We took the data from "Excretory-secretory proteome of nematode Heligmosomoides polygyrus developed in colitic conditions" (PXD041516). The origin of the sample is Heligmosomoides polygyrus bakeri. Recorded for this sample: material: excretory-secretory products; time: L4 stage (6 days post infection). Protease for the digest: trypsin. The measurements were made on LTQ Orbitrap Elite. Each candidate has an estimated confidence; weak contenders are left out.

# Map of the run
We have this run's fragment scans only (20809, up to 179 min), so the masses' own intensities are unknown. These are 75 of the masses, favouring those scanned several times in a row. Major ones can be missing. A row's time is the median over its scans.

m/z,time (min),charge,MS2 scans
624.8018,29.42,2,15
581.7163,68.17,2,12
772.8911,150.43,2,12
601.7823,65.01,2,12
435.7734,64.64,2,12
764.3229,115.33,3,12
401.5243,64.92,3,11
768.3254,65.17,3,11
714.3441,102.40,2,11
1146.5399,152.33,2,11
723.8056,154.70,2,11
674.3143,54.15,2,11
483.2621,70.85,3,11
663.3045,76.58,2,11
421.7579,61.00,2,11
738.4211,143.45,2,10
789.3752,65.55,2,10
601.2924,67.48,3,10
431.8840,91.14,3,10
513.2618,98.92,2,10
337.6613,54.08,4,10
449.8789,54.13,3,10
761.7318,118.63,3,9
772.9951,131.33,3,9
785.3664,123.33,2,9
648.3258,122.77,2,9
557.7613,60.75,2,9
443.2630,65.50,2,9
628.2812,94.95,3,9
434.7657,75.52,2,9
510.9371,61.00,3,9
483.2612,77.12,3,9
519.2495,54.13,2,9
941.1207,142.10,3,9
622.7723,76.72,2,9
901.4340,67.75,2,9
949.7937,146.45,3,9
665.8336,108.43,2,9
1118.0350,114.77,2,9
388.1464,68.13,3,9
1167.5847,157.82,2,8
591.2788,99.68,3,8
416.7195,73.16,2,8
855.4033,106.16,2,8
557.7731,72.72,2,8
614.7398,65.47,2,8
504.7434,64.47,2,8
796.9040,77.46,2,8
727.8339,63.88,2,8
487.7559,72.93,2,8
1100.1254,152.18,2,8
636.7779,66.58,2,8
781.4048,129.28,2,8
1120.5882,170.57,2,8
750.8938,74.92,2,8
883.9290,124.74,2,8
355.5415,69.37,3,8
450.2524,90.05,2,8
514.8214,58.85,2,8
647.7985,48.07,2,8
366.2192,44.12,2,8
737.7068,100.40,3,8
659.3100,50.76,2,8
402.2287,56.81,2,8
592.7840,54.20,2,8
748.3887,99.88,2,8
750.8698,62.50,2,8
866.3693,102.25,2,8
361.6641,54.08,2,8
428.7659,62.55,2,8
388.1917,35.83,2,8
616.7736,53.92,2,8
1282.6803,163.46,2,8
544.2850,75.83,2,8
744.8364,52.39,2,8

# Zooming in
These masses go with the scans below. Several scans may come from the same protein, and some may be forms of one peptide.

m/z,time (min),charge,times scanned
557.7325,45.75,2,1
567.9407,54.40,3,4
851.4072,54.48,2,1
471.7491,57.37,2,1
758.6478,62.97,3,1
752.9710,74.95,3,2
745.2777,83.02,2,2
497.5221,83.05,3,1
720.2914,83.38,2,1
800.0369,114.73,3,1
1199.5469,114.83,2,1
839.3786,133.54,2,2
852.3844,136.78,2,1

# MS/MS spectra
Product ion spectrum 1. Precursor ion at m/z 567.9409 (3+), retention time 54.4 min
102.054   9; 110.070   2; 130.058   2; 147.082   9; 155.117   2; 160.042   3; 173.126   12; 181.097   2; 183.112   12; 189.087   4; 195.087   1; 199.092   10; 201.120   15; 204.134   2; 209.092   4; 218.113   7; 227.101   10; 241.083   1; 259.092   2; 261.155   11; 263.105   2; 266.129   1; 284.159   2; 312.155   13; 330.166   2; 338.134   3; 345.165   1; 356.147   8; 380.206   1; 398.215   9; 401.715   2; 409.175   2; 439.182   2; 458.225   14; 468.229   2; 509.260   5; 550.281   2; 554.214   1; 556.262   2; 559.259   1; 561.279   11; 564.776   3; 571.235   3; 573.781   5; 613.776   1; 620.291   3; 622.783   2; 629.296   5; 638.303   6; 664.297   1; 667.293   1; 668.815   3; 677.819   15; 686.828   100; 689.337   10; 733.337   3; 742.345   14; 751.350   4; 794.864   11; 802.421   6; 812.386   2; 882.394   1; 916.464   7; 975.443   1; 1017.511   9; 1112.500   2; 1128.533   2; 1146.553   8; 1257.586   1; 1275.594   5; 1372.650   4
Peaks accounted for: {"y_2 +GK": 204.13, "y_3 +G": 261.16, "y_4 +H": 398.22, "y_5 +Y": 561.28, "y_6 +Q": 689.34, "y_7 +L": 802.42, "y_7++": 401.72, "y_8 +N": 916.46, "y_9 +T": 1017.51, "y_9++": 509.26, "y_10 +E": 1146.55, "y_10++": 573.78, "y_11 +E": 1275.59, "y_11++": 638.30, "y_12 +P": 1372.65, "y_12++": 686.83, "y_12+++": 458.23, "y_13++ +E": 751.35, "y_14++ +S": 794.86, "b_3 +LSE": 330.17, "b_5 +PE": 556.26, "y_4-H2O": 380.21, "y_10-H2O": 1128.53, "y_10-H2O++": 564.78, "y_11-H2O": 1257.59, "y_11-H2O++": 629.30, "y_12-H2O++": 677.82, "y_13-H2O++": 742.35, "b_2-H2O": 183.11, "b_3-H2O": 312.16, "b_6-H2O": 667.29, "a_2": 173.13, "internal HG": 195.09, "internal EP-H2O": 209.09, "internal EP": 227.10, "internal EE-H2O": 241.08, "internal EE": 259.09, "internal EPE-H2O": 338.13, "internal EPE": 356.15, "internal PEETN": 571.24, "immonium E": 102.05, "immonium H": 110.07}
Ranking:
1. LSEPEETNLQYHGGK, probability 99%

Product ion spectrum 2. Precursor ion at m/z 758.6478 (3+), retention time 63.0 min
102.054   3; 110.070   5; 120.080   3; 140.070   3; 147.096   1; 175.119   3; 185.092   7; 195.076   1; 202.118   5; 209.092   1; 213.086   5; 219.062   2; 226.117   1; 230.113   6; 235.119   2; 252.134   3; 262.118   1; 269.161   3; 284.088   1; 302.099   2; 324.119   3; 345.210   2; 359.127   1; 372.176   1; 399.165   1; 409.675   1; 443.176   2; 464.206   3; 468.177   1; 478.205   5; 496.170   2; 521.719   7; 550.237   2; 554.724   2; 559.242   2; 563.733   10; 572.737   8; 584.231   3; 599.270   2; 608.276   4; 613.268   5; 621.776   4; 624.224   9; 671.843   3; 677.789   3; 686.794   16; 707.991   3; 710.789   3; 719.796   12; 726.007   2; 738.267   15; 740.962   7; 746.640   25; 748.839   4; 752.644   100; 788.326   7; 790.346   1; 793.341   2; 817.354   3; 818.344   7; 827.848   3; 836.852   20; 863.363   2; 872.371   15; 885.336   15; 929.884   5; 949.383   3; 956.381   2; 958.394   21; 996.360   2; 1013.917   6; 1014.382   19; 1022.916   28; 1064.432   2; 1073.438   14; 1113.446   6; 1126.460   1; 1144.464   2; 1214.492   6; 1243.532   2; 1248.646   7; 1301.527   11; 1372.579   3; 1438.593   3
Peaks accounted for: {"y_1 +R": 175.12, "y_5": 624.22, "y_6 +N": 738.27, "y_7 +F": 885.34, "y_7++": 443.18, "y_8 +E": 1014.38, "y_9 +V": 1113.45, "y_10 +T": 1214.49, "y_11 +S": 1301.53, "y_12 +H": 1438.59, "y_12++": 719.80, "y_13++ +H": 788.33, "y_14++ +P": 836.85, "y_15++ +A": 872.37, "y_16++ +D": 929.88, "y_17++ +G": 958.39, "y_18++ +E": 1022.92, "y_19++ +T": 1073.44, "b_2 +QT": 230.11, "y_8-H2O": 996.36, "y_12-H2O++": 710.79, "y_14-H2O++": 827.85, "y_15-H2O++": 863.36, "y_17-H2O++": 949.38, "y_18-H2O++": 1013.92, "y_19-H2O++": 1064.43, "b_2-NH3": 213.09, "b_6-H2O": 584.23, "b_8-H2O": 818.34, "b_8-H2O++": 409.68, "b_9-NH3": 956.38, "b_9-H2O++": 478.21, "b_10-H2O++": 521.72, "b_11-NH3": 1144.46, "b_11-NH3++": 572.74, "b_12-NH3": 1243.53, "b_12-H2O++": 621.78, "b_13-NH3": 1372.58, "b_13-NH3++": 686.79, "b_15-NH3++": 817.35, "a_2": 202.12, "precursor-H2O+++": 752.64, "internal PH": 235.12, "internal FN": 262.12, "internal EGD-H2O": 284.09, "internal EGD": 302.10, "internal PHH": 372.18, "immonium E": 102.05, "immonium H": 110.07, "immonium F": 120.08}
Ranking:
1. QTEGDAPHHSTVEFNC(+45.99)GNER, probability 99%

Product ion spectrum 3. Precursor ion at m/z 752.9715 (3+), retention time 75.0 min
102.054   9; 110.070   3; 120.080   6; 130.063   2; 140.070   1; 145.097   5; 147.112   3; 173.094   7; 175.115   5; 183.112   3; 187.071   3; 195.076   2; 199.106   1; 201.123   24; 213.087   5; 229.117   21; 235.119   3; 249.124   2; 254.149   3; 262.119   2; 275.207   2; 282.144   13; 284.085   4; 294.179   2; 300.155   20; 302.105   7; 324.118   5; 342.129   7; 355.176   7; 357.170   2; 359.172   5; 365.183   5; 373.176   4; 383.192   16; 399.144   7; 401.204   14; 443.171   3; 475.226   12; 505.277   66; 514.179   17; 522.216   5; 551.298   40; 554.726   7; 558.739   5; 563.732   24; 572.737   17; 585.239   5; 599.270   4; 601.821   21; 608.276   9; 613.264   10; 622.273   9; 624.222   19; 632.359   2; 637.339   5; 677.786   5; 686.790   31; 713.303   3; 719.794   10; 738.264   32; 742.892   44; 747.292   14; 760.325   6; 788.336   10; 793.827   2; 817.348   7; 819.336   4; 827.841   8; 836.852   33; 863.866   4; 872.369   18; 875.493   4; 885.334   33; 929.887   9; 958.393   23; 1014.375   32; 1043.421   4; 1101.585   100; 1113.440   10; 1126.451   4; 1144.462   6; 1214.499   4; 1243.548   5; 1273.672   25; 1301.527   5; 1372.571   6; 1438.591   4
Compared with scan 2, the neutral mass is about 17.03 Da lighter. Shared peaks include scan 2's y_11, y_12, y_12++, y_13++, y_14++, y_15++, y_16++ and y_17++. Moved by the same mass: that scan's b_2 to 213.09.
Peaks accounted for: {"y_4": 475.23, "y_5 +C(+45.99)": 624.22, "y_6 +N": 738.26, "y_7 +F": 885.33, "y_7++": 443.17, "y_8 +E": 1014.38, "y_9 +V": 1113.44, "y_10 +T": 1214.50, "y_11 +S": 1301.53, "y_12 +H": 1438.59, "y_12++": 719.79, "y_13++ +H": 788.34, "y_14++ +P": 836.85, "y_15++ +A": 872.37, "y_16++ +D": 929.89, "y_17++ +G": 958.39, "b_2 +(-17.03)-QT": 213.09, "b_3 +E": 342.13, "b_4 +G": 399.14, "b_5 +D": 514.18, "b_8 +APH": 819.34, "b_10 +HS": 1043.42, "b_10++": 522.22, "b_11 +T": 1144.46, "b_11++": 572.74, "b_12 +V": 1243.55, "b_12++": 622.27, "b_13 +E": 1372.57, "b_13++": 686.79, "b_14++ +F": 760.33, "b_15++ +N": 817.35, "y_14-H2O++": 827.84, "y_15-NH3++": 863.87, "b_2-H2O": 195.08, "b_3-H2O": 324.12, "b_11-H2O": 1126.45, "b_11-H2O++": 563.73, "b_12-H2O++": 613.26, "b_13-H2O++": 677.79, "precursor-NH3+++": 747.29, "internal TV-H2O": 183.11, "internal EG": 187.07, "internal TV": 201.12, "internal VE": 229.12, "internal PH": 235.12, "internal FN": 262.12, "immonium E": 102.05, "immonium H": 110.07, "immonium F": 120.08}
Ranking:
1. (-17.03)-QTEGDAPHHSTVEFNC(+45.99)GNER, probability 99%

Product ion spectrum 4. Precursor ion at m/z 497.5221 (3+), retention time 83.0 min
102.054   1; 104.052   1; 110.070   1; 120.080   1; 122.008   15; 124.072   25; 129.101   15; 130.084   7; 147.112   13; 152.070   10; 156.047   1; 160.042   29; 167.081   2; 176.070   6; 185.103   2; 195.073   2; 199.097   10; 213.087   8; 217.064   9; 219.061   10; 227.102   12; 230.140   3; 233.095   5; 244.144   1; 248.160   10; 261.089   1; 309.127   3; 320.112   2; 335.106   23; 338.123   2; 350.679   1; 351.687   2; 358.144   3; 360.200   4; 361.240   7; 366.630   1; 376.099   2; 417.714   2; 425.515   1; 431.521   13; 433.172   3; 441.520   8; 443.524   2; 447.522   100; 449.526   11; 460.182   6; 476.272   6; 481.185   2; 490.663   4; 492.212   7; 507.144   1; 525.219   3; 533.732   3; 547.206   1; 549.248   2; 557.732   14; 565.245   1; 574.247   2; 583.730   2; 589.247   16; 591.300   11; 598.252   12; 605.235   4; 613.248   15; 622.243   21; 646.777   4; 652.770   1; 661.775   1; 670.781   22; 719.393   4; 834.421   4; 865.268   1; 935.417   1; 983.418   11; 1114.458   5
Peaks accounted for: {"y_1 +K": 147.11, "y_2 +T": 248.16, "y_4 +DL": 476.27, "y_5 +D": 591.30, "y_6 +K": 719.39, "y_6++": 360.20, "y_7 +D": 834.42, "y_7++": 417.71, "y_8 +C(+45.99)": 983.42, "y_8++": 492.21, "y_9 +M": 1114.46, "y_9++": 557.73, "y_11++ +PE": 670.78, "y_11+++": 447.52, "b_3 +C(+45.99)PE": 376.10, "b_4 +M": 507.14, "y_1-H2O": 129.10, "y_1-NH3": 130.08, "y_6-NH3++": 351.69, "y_10-H2O++": 613.25, "y_11-H2O++": 661.78, "a_1": 122.01, "a_2": 219.06, "internal PEM": 358.14, "immonium E": 102.05, "immonium M": 104.05}
Ranking:
1. C(+45.99)PEMC(+45.99)DKDDLTK selected as M+1, probability 99%

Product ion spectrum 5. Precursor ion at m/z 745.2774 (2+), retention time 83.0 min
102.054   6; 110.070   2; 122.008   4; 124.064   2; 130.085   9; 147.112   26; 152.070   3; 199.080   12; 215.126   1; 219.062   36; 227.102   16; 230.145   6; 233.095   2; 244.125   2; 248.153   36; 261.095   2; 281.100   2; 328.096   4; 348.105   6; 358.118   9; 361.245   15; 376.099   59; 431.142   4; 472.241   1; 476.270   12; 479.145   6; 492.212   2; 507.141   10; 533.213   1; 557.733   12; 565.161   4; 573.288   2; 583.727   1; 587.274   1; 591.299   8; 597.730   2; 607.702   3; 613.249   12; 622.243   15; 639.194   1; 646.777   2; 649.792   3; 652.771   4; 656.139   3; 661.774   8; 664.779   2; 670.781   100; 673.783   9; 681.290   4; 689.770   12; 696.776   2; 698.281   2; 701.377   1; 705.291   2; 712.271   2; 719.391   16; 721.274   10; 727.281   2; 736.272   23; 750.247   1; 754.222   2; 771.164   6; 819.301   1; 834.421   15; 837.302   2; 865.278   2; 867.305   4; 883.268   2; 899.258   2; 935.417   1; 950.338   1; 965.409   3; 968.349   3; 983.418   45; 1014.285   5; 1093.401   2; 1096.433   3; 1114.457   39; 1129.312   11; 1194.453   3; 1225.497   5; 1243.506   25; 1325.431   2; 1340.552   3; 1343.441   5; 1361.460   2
Peaks accounted for: {"y_1 +K": 147.11, "y_3 +LT": 361.25, "y_4 +D": 476.27, "y_5 +D": 591.30, "y_6 +K": 719.39, "y_7 +D": 834.42, "y_8 +C(+45.99)": 983.42, "y_8++": 492.21, "y_9 +M": 1114.46, "y_9++": 557.73, "y_10 +E": 1243.51, "y_11 +P": 1340.55, "y_11++": 670.78, "b_3 +C(+45.99)PE": 376.10, "b_4 +M": 507.14, "b_5 +C(+45.99)": 656.14, "b_6 +D": 771.16, "b_7 +K": 899.26, "b_8 +D": 1014.29, "b_9 +D": 1129.31, "b_9++": 565.16, "b_11 +LT": 1343.44, "y_1-NH3": 130.09, "y_5-H2O": 573.29, "y_6-H2O": 701.38, "y_8-H2O": 965.41, "y_10-H2O": 1225.50, "y_10-H2O++": 613.25, "y_11-H2O++": 661.77, "b_11-H2O": 1325.43, "a_1": 122.01, "a_2": 219.06, "a_3": 348.11, "a_4": 479.15, "precursor-H2O++": 736.27, "internal PE": 227.10, "internal KDDL": 472.24, "immonium E": 102.05}
Ranking:
1. C(+45.99)PEMC(+45.99)DKDDLTK, probability 99%

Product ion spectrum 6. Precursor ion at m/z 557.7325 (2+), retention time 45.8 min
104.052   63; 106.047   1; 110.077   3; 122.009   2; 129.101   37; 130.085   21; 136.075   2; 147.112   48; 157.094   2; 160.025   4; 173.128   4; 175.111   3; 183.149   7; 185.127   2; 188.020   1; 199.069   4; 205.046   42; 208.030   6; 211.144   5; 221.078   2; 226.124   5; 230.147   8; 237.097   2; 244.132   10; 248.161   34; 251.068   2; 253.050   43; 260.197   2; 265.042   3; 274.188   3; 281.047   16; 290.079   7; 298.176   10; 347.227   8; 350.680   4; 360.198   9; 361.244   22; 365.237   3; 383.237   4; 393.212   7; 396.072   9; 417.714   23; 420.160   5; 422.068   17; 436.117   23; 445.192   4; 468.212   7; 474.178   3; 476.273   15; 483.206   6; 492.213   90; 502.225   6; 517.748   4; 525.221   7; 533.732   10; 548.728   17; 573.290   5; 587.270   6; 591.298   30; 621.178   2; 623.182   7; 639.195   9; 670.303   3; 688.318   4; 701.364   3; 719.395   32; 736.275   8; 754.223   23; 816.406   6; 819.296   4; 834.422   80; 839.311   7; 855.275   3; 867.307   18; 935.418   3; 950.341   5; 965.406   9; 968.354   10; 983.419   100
Relative to scan 5, the neutral mass is about 375.09 Da lighter. Shared peaks include that scan's y_1, y_3, y_4, y_5, y_6, y_7, y_8 and y_8++. Moved by the same mass: that scan's b_5 to 281.05 (b_2 here), b_6 to 396.07 (b_3 here), b_8 to 639.20 (b_5 here), b_9 to 754.22 (b_6 here), b_11 to 968.35 (b_8 here).
Peaks accounted for: {"y_1 +K": 147.11, "y_2 +T": 248.16, "y_3 +L": 361.24, "y_4 +D": 476.27, "y_5 +D": 591.30, "y_6 +K": 719.40, "y_6++": 360.20, "y_7 +D": 834.42, "y_7++": 417.71, "y_8 +C(+45.99)": 983.42, "y_8++": 492.21, "b_2 +MC(+45.99)": 281.05, "b_3 +D": 396.07, "b_5 +KD": 639.20, "b_6 +D": 754.22, "b_7 +L": 867.31, "b_8 +T": 968.35, "y_1-H2O": 129.10, "y_1-NH3": 130.09, "y_2-H2O": 230.15, "y_5-H2O": 573.29, "y_7-H2O": 816.41, "y_8-H2O": 965.41, "y_8-H2O++": 483.21, "b_5-H2O": 621.18, "b_8-H2O": 950.34, "a_2": 253.05, "a_7": 839.31, "precursor-H2O++": 548.73, "internal DK": 244.13, "internal DDLT": 445.19, "immonium M": 104.05}
Ranking:
1. MC(+45.99)DKDDLTK, probability 99%

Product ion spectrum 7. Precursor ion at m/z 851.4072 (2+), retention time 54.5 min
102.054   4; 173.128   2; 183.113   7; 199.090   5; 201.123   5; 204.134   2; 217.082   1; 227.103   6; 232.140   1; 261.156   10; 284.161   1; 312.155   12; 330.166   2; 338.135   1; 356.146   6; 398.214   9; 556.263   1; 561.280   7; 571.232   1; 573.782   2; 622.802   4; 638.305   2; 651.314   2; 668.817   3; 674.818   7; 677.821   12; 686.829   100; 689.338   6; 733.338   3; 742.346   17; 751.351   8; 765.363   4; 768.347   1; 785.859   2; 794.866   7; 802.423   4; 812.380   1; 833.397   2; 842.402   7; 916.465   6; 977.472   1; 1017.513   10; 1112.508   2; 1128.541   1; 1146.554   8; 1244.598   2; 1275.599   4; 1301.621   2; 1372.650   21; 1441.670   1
Same neutral mass as scan 1, in a different charge state and at about the same time. Shared peaks include scan 1's y_10, y_10++, y_11, y_11++, y_12, y_12++, y_13++ and y_14++.
Peaks accounted for: {"y_2 +GK": 204.13, "y_3 +G": 261.16, "y_4 +H": 398.21, "y_5 +Y": 561.28, "y_6 +Q": 689.34, "y_7 +L": 802.42, "y_8 +N": 916.47, "y_9 +T": 1017.51, "y_10 +E": 1146.55, "y_10++": 573.78, "y_11 +E": 1275.60, "y_11++": 638.31, "y_12 +P": 1372.65, "y_12++": 686.83, "y_13++ +E": 751.35, "y_14++ +S": 794.87, "b_2 +LS": 201.12, "b_3 +E": 330.17, "b_5 +PE": 556.26, "b_12": 1441.67, "y_10-H2O": 1128.54, "y_12-H2O++": 677.82, "y_13-H2O++": 742.35, "y_14-H2O++": 785.86, "b_2-H2O": 183.11, "b_3-H2O": 312.16, "b_7-H2O": 768.35, "a_2": 173.13, "precursor-H2O++": 842.40, "internal SE": 217.08, "internal EP": 227.10, "internal EPE-H2O": 338.14, "internal EPE": 356.15, "immonium E": 102.05}
Ranking:
1. LSEPEETNLQYHGGK, probability 99%

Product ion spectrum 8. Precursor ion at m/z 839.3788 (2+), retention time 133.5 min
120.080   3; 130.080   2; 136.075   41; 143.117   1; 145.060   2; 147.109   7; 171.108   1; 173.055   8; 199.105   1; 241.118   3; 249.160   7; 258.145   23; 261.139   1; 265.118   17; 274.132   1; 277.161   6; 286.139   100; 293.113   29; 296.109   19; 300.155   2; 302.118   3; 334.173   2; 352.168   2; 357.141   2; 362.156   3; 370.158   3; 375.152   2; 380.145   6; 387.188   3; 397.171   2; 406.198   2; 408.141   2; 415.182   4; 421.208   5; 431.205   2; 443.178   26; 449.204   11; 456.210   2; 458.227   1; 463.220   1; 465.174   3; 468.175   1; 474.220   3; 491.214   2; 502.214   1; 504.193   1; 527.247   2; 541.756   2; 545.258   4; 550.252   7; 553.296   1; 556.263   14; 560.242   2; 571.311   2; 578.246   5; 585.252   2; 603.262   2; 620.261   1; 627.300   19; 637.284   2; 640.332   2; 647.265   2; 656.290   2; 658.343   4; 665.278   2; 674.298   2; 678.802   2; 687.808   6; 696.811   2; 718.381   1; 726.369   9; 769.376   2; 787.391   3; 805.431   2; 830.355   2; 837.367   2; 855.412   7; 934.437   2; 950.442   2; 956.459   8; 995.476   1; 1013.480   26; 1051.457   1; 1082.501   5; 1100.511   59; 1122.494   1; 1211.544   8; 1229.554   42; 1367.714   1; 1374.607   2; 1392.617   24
Peaks accounted for: {"y_2 +C(+45.99)K": 296.11, "y_3 +F": 443.18, "y_4 +L": 556.26, "y_5 +A": 627.30, "y_6 +V": 726.37, "y_7 +E": 855.41, "y_8 +T": 956.46, "y_9 +G": 1013.48, "y_10 +S": 1100.51, "y_11 +E": 1229.55, "y_12 +Y": 1392.62, "y_12++": 696.81, "b_2 +DG": 173.06, "b_3 +L": 286.14, "b_4 +Y": 449.20, "b_5 +E": 578.25, "b_6 +S": 665.28, "b_10": 1051.46, "b_11 +A": 1122.49, "y_9-H2O": 995.48, "y_10-H2O": 1082.50, "y_10-H2O++": 541.76, "y_11-H2O": 1211.54, "y_12-H2O": 1374.61, "y_12-H2O++": 687.81, "b_6-H2O": 647.27, "a_2": 145.06, "a_3": 258.15, "a_4": 421.21, "a_5": 550.25, "a_6": 637.28, "internal YE-CO": 265.12, "internal YE": 293.11, "internal EVA": 300.16, "internal ESGT": 375.15, "internal YES": 380.15, "internal GTEV": 387.19, "internal LYE": 406.20, "internal GLYE": 463.22, "immonium F": 120.08, "immonium Y": 136.08}
Ranking:
1. DGLYESGTEVALFC(+45.99)K, probability 99%

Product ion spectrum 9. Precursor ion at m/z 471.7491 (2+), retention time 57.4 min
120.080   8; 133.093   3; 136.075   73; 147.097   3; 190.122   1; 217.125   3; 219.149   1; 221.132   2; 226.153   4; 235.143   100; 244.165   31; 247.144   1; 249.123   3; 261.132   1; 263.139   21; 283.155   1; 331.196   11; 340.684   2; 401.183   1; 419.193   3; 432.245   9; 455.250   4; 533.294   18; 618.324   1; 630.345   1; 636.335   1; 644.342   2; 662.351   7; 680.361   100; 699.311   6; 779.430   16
Peaks accounted for: {"y_2 +PK": 244.17, "y_3 +S": 331.20, "y_4 +T": 432.25, "y_5 +T": 533.29, "y_6 +F": 680.36, "y_6++": 340.68, "y_7 +V": 779.43, "b_2 +YV": 263.14, "y_2-H2O": 226.15, "y_6-H2O": 662.35, "a_2": 235.14, "internal VF-CO": 219.15, "internal VF": 247.14, "internal FT": 249.12, "immonium F": 120.08, "immonium Y": 136.08}
Ranking:
1. YVFTTSPK, probability 99%

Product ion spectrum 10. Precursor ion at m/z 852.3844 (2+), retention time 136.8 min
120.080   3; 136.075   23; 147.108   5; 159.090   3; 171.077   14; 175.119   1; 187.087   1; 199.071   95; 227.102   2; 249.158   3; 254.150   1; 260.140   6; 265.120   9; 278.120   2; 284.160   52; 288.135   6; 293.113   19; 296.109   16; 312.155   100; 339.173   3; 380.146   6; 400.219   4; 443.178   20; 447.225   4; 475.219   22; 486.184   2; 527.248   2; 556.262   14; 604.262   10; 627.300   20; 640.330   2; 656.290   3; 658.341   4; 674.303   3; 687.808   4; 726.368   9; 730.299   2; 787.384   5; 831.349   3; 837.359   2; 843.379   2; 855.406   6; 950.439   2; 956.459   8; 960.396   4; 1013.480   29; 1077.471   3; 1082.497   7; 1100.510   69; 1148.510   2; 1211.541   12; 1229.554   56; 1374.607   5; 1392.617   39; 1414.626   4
Relative to scan 8, the neutral mass is about 26.01 Da heavier. The peaks in common include scan 8's y_5, y_6, y_7, y_8, y_9, y_10, y_11 and y_12. Moved by the same mass: scan 8's b_2 to 199.07, b_3 to 312.16, b_4 to 475.22, b_5 to 604.26, b_10 to 1077.47.
Peaks accounted for: {"y_2 +C(+45.99)K": 296.11, "y_3 +F": 443.18, "y_4 +L": 556.26, "y_5 +A": 627.30, "y_6 +V": 726.37, "y_7 +E": 855.41, "y_8 +T": 956.46, "y_9 +G": 1013.48, "y_10 +S": 1100.51, "y_11 +E": 1229.55, "y_12 +Y": 1392.62, "b_2 +(+26.02)-DG": 199.07, "b_3 +L": 312.16, "b_4 +Y": 475.22, "b_5 +E": 604.26, "b_10": 1077.47, "b_11 +A": 1148.51, "y_10-H2O": 1082.50, "y_11-H2O": 1211.54, "y_12-H2O": 1374.61, "y_12-H2O++": 687.81, "b_7-H2O": 730.30, "b_8-H2O": 831.35, "b_9-H2O": 960.40, "a_2": 171.08, "a_3": 284.16, "a_4": 447.23, "precursor-H2O++": 843.38, "internal YE-CO": 265.12, "internal YE": 293.11, "internal YES": 380.15, "immonium F": 120.08, "immonium Y": 136.08}
Ranking:
1. (+26.02)-DGLYESGTEVALFC(+45.99)K, probability 85%

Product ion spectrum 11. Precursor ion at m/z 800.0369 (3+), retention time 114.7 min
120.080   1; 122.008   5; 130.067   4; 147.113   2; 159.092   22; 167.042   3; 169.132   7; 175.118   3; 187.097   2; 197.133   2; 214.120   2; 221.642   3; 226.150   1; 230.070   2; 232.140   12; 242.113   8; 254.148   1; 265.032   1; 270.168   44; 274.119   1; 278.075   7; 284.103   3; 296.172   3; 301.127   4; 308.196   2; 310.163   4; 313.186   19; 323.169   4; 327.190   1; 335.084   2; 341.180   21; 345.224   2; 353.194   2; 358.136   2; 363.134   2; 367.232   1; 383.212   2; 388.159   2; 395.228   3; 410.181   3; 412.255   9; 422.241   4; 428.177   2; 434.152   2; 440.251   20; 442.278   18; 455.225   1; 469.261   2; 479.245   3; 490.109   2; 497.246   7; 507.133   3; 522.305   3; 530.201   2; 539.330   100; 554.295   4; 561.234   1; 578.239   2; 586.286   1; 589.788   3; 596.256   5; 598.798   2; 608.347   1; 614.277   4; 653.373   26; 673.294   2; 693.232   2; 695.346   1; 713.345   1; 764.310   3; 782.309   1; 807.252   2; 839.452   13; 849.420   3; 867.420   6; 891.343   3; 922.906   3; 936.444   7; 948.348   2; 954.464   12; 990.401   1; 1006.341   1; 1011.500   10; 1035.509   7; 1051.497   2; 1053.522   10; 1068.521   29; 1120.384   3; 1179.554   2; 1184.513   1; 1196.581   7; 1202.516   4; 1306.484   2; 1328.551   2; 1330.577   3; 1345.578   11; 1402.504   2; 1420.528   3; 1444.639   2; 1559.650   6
Peaks accounted for: {"y_1 +R": 175.12, "y_2 +G": 232.14, "y_3 +L": 345.22, "y_4 +P": 442.28, "y_4++": 221.64, "y_5 +P": 539.33, "y_5++": 270.17, "y_6 +N": 653.37, "y_6++": 327.19, "y_7 +W": 839.45, "y_9 +GD": 1011.50, "y_10 +G": 1068.52, "y_11 +Q": 1196.58, "y_11++": 598.80, "y_12 +C(+45.99)": 1345.58, "y_12++": 673.29, "y_17++": 922.91, "b_3 +SGP": 242.11, "b_4 +V": 341.18, "b_5 +V": 440.25, "b_7 +GG": 554.30, "b_10 +PSE": 867.42, "b_12 +SV": 1053.52, "b_13 +C(+45.99)": 1202.52, "b_14 +Q": 1330.58, "b_17 +GGD": 1559.65, "y_5-NH3": 522.31, "y_9-H2O++": 497.25, "y_10-NH3": 1051.50, "y_11-NH3": 1179.55, "y_11-H2O++": 589.79, "y_12-NH3": 1328.55, "b_4-H2O": 323.17, "b_5-H2O": 422.24, "b_11-H2O": 936.44, "b_12-H2O": 1035.51, "b_13-H2O": 1184.51, "a_3": 214.12, "a_4": 313.19, "a_5": 412.26, "internal GPV": 254.15, "internal WN": 301.13, "internal PPL": 308.20, "internal C(+45.99)QG": 335.08, "internal QGGD": 358.14, "internal VC(+45.99)QG": 434.15, "immonium W": 159.09}
Ranking:
1. SGPVVGGPSESVC(+45.99)QGGDWNPPLGR, probability 99%

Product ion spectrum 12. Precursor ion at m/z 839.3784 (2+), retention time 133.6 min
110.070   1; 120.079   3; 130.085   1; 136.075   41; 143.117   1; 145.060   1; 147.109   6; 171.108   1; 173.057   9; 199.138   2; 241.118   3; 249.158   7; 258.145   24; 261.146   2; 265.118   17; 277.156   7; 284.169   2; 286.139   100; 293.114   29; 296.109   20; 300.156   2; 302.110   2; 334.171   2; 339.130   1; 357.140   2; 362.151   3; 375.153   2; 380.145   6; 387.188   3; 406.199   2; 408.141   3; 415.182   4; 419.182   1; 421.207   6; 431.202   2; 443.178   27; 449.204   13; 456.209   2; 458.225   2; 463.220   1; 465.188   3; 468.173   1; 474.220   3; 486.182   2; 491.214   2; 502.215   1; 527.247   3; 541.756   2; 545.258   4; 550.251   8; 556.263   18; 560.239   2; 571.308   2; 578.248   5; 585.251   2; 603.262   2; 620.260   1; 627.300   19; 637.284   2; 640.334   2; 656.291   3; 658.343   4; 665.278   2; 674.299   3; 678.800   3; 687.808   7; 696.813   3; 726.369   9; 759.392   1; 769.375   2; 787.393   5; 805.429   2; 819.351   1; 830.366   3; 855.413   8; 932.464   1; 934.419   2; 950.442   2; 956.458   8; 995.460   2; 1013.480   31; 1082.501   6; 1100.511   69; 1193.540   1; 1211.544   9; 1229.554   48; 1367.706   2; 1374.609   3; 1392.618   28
Same precursor as scan 8 and at about the same time. Recurring here: scan 8's y_6, y_7, y_8, y_9, y_10, y_11, y_12 and y_12++.
Peaks accounted for: {"y_2 +C(+45.99)K": 296.11, "y_3 +F": 443.18, "y_4 +L": 556.26, "y_5 +A": 627.30, "y_6 +V": 726.37, "y_7 +E": 855.41, "y_8 +T": 956.46, "y_9 +G": 1013.48, "y_10 +S": 1100.51, "y_11 +E": 1229.55, "y_12 +Y": 1392.62, "y_12++": 696.81, "b_2 +DG": 173.06, "b_3 +L": 286.14, "b_4 +Y": 449.20, "b_5 +E": 578.25, "b_6 +S": 665.28, "y_1-NH3": 130.09, "y_9-H2O": 995.46, "y_10-H2O": 1082.50, "y_10-H2O++": 541.76, "y_11-H2O": 1211.54, "y_12-H2O": 1374.61, "y_12-H2O++": 687.81, "b_5-H2O": 560.24, "a_2": 145.06, "a_3": 258.15, "a_4": 421.21, "a_5": 550.25, "a_6": 637.28, "precursor-H2O++": 830.37, "internal LY-CO": 249.16, "internal YE-CO": 265.12, "internal LY": 277.16, "internal YE": 293.11, "internal EVA": 300.16, "internal ESGT": 375.15, "internal YES": 380.15, "internal GTEV": 387.19, "internal LYE": 406.20, "internal GLYE": 463.22, "immonium F": 120.08, "immonium Y": 136.08}
Ranking:
1. DGLYESGTEVALFC(+45.99)K, probability 99%

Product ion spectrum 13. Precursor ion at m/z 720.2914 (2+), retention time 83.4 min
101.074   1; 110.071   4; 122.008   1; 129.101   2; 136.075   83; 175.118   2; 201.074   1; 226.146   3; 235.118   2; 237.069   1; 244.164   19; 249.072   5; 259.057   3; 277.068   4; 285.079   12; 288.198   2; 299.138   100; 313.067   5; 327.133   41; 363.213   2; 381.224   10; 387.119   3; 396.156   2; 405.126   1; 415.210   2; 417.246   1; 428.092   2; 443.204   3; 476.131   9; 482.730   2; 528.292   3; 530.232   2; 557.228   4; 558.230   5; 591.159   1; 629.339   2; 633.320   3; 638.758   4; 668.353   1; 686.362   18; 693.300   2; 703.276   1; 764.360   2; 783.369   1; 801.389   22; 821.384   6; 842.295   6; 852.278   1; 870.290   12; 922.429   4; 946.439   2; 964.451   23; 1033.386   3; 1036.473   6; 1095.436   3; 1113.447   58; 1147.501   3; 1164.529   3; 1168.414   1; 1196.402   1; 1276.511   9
Peaks accounted for: {"y_2 +PK": 244.16, "y_3 +H": 381.22, "y_4 +F": 528.29, "y_5 +T": 629.34, "y_6 +G": 686.36, "y_7 +D": 801.39, "y_8 +Y": 964.45, "y_8++": 482.73, "y_9 +C(+45.99)": 1113.45, "y_9++": 557.23, "y_10 +Y": 1276.51, "y_10++": 638.76, "b_2 +YY": 327.13, "b_3 +C(+45.99)": 476.13, "y_1-H2O": 129.10, "y_3-H2O": 363.21, "y_6-H2O": 668.35, "y_8-H2O": 946.44, "y_9-H2O": 1095.44, "a_2": 299.14, "internal HP": 235.12, "internal YC(+45.99)": 313.07, "internal C(+45.99)YD": 428.09, "internal GTFH": 443.20, "internal YC(+45.99)YD": 591.16, "immonium H": 110.07, "immonium Y": 136.08}
Ranking:
1. YYC(+45.99)YDGTFHPK, probability 99%

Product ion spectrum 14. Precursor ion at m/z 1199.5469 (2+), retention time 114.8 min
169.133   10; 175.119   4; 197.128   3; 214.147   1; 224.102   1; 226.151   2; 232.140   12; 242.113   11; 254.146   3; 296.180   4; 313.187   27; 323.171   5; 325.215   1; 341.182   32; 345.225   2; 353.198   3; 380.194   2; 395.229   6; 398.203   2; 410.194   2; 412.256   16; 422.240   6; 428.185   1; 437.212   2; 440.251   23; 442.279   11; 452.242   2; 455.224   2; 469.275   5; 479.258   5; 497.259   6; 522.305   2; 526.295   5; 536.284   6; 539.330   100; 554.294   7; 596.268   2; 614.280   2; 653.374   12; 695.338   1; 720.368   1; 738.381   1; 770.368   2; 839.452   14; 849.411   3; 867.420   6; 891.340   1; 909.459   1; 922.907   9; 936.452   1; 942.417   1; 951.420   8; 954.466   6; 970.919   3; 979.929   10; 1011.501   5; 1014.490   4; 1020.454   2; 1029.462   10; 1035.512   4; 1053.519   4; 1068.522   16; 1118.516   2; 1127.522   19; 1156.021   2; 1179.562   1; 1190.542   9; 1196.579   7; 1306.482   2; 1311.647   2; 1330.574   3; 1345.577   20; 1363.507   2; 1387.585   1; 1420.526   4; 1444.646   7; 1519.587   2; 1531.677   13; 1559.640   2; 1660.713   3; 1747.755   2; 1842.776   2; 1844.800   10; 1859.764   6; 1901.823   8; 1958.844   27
The same neutral mass as scan 11, at another charge and at about the same time. The peaks in common include that scan's y_5, y_6, y_7, y_9, y_10, y_11, y_12 and y_17++.
Peaks accounted for: {"y_1 +R": 175.12, "y_2 +G": 232.14, "y_3 +L": 345.23, "y_4 +P": 442.28, "y_5 +P": 539.33, "y_6 +N": 653.37, "y_7 +W": 839.45, "y_9 +GD": 1011.50, "y_10 +G": 1068.52, "y_11 +Q": 1196.58, "y_12 +C(+45.99)": 1345.58, "y_14 +SV": 1531.68, "y_15 +E": 1660.71, "y_16 +S": 1747.76, "y_17 +P": 1844.80, "y_17++": 922.91, "y_18 +G": 1901.82, "y_18++": 951.42, "y_19 +G": 1958.84, "y_19++": 979.93, "y_20++ +V": 1029.46, "y_22++ +PV": 1127.52, "b_3 +SGP": 242.11, "b_4 +V": 341.18, "b_5 +V": 440.25, "b_7 +GG": 554.29, "b_9 +PS": 738.38, "b_10 +E": 867.42, "b_12 +SV": 1053.52, "b_14 +C(+45.99)Q": 1330.57, "b_15 +G": 1387.59, "b_17 +GD": 1559.64, "b_19 +WN": 1859.76, "y_5-NH3": 522.31, "y_11-NH3": 1179.56, "y_18-H2O++": 942.42, "y_19-H2O++": 970.92, "y_20-H2O++": 1020.45, "y_22-H2O++": 1118.52, "b_3-H2O": 224.10, "b_4-H2O": 323.17, "b_5-H2O": 422.24, "b_6-H2O": 479.26, "b_7-H2O": 536.28, "b_9-H2O": 720.37, "b_10-H2O": 849.41, "b_12-H2O": 1035.51, "a_4": 313.19, "a_5": 412.26, "a_7": 526.30, "precursor-H2O++": 1190.54, "internal PV-CO": 169.13, "internal PV": 197.13}
Ranking:
1. SGPVVGGPSESVC(+45.99)QGGDWNPPLGR, probability 99%

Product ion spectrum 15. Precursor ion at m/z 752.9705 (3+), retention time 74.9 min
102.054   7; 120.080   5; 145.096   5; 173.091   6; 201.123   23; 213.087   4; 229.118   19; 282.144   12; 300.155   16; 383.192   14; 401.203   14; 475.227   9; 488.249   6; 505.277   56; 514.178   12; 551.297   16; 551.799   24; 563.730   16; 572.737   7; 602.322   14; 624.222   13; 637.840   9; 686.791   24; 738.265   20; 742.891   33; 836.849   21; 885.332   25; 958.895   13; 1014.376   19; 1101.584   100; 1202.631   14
Peaks accounted for: {"y_4": 475.23, "y_5 +C(+45.99)": 624.22, "y_6 +N": 738.27, "y_7 +F": 885.33, "y_8 +E": 1014.38, "y_14++": 836.85, "b_2 +Q(-17.03)T": 213.09, "b_5 +EGD": 514.18, "b_11++": 572.74, "b_13++ +VE": 686.79, "b_11-H2O++": 563.73, "immonium E": 102.05, "immonium F": 120.08}
Ranking:
1. Q(-17.03)TEGDAPHHSTVEFNC(+45.99)GNER, probability 35%

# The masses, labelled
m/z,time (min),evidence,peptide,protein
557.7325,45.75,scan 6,MC(+45.99)DKDDLTK,Sushi domain-containing protein (A0A183FDR1)
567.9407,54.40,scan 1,LSEPEETNLQYHGGK,Sushi domain-containing protein (A0A183FDR1)
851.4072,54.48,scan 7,LSEPEETNLQYHGGK,Sushi domain-containing protein (A0A183FDR1)
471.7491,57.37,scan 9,YVFTTSPK,Sushi domain-containing protein (A0A183FDR1)
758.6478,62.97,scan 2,QTEGDAPHHSTVEFNC(+45.99)GNER,Sushi domain-containing protein (A0A183FDR1)
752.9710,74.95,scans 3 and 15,(-17.03)-QTEGDAPHHSTVEFNC(+45.99)GNER,Sushi domain-containing protein (A0A183FDR1)
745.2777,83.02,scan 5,C(+45.99)PEMC(+45.99)DKDDLTK,Sushi domain-containing protein (A0A183FDR1)
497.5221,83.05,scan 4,C(+45.99)PEMC(+45.99)DKDDLTK selected as M+1,Sushi domain-containing protein (A0A183FDR1)
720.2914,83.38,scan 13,YYC(+45.99)YDGTFHPK,Sushi domain-containing protein (A0A183FDR1)
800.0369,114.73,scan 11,SGPVVGGPSESVC(+45.99)QGGDWNPPLGR,Sushi domain-containing protein (A0A183FDR1)
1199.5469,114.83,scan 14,SGPVVGGPSESVC(+45.99)QGGDWNPPLGR,Sushi domain-containing protein (A0A183FDR1)
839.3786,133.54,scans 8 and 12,DGLYESGTEVALFC(+45.99)K,Sushi domain-containing protein (A0A183FDR1)
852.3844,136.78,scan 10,(+26.02)-DGLYESGTEVALFC(+45.99)K,Sushi domain-containing protein (A0A183FDR1)

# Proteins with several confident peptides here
- Scans 1, 2, 3, 4, 5, 6, 7, 8, 9, 10, 11, 12, 13 and 14: 8 peptides of Sushi domain-containing protein (HPBE_LOCUS4422, A0A183FDR1). These scans cover residues 15-34, 37-47, 98-156 and 164-178 of its 194 residues. Scan 15 may belong here too.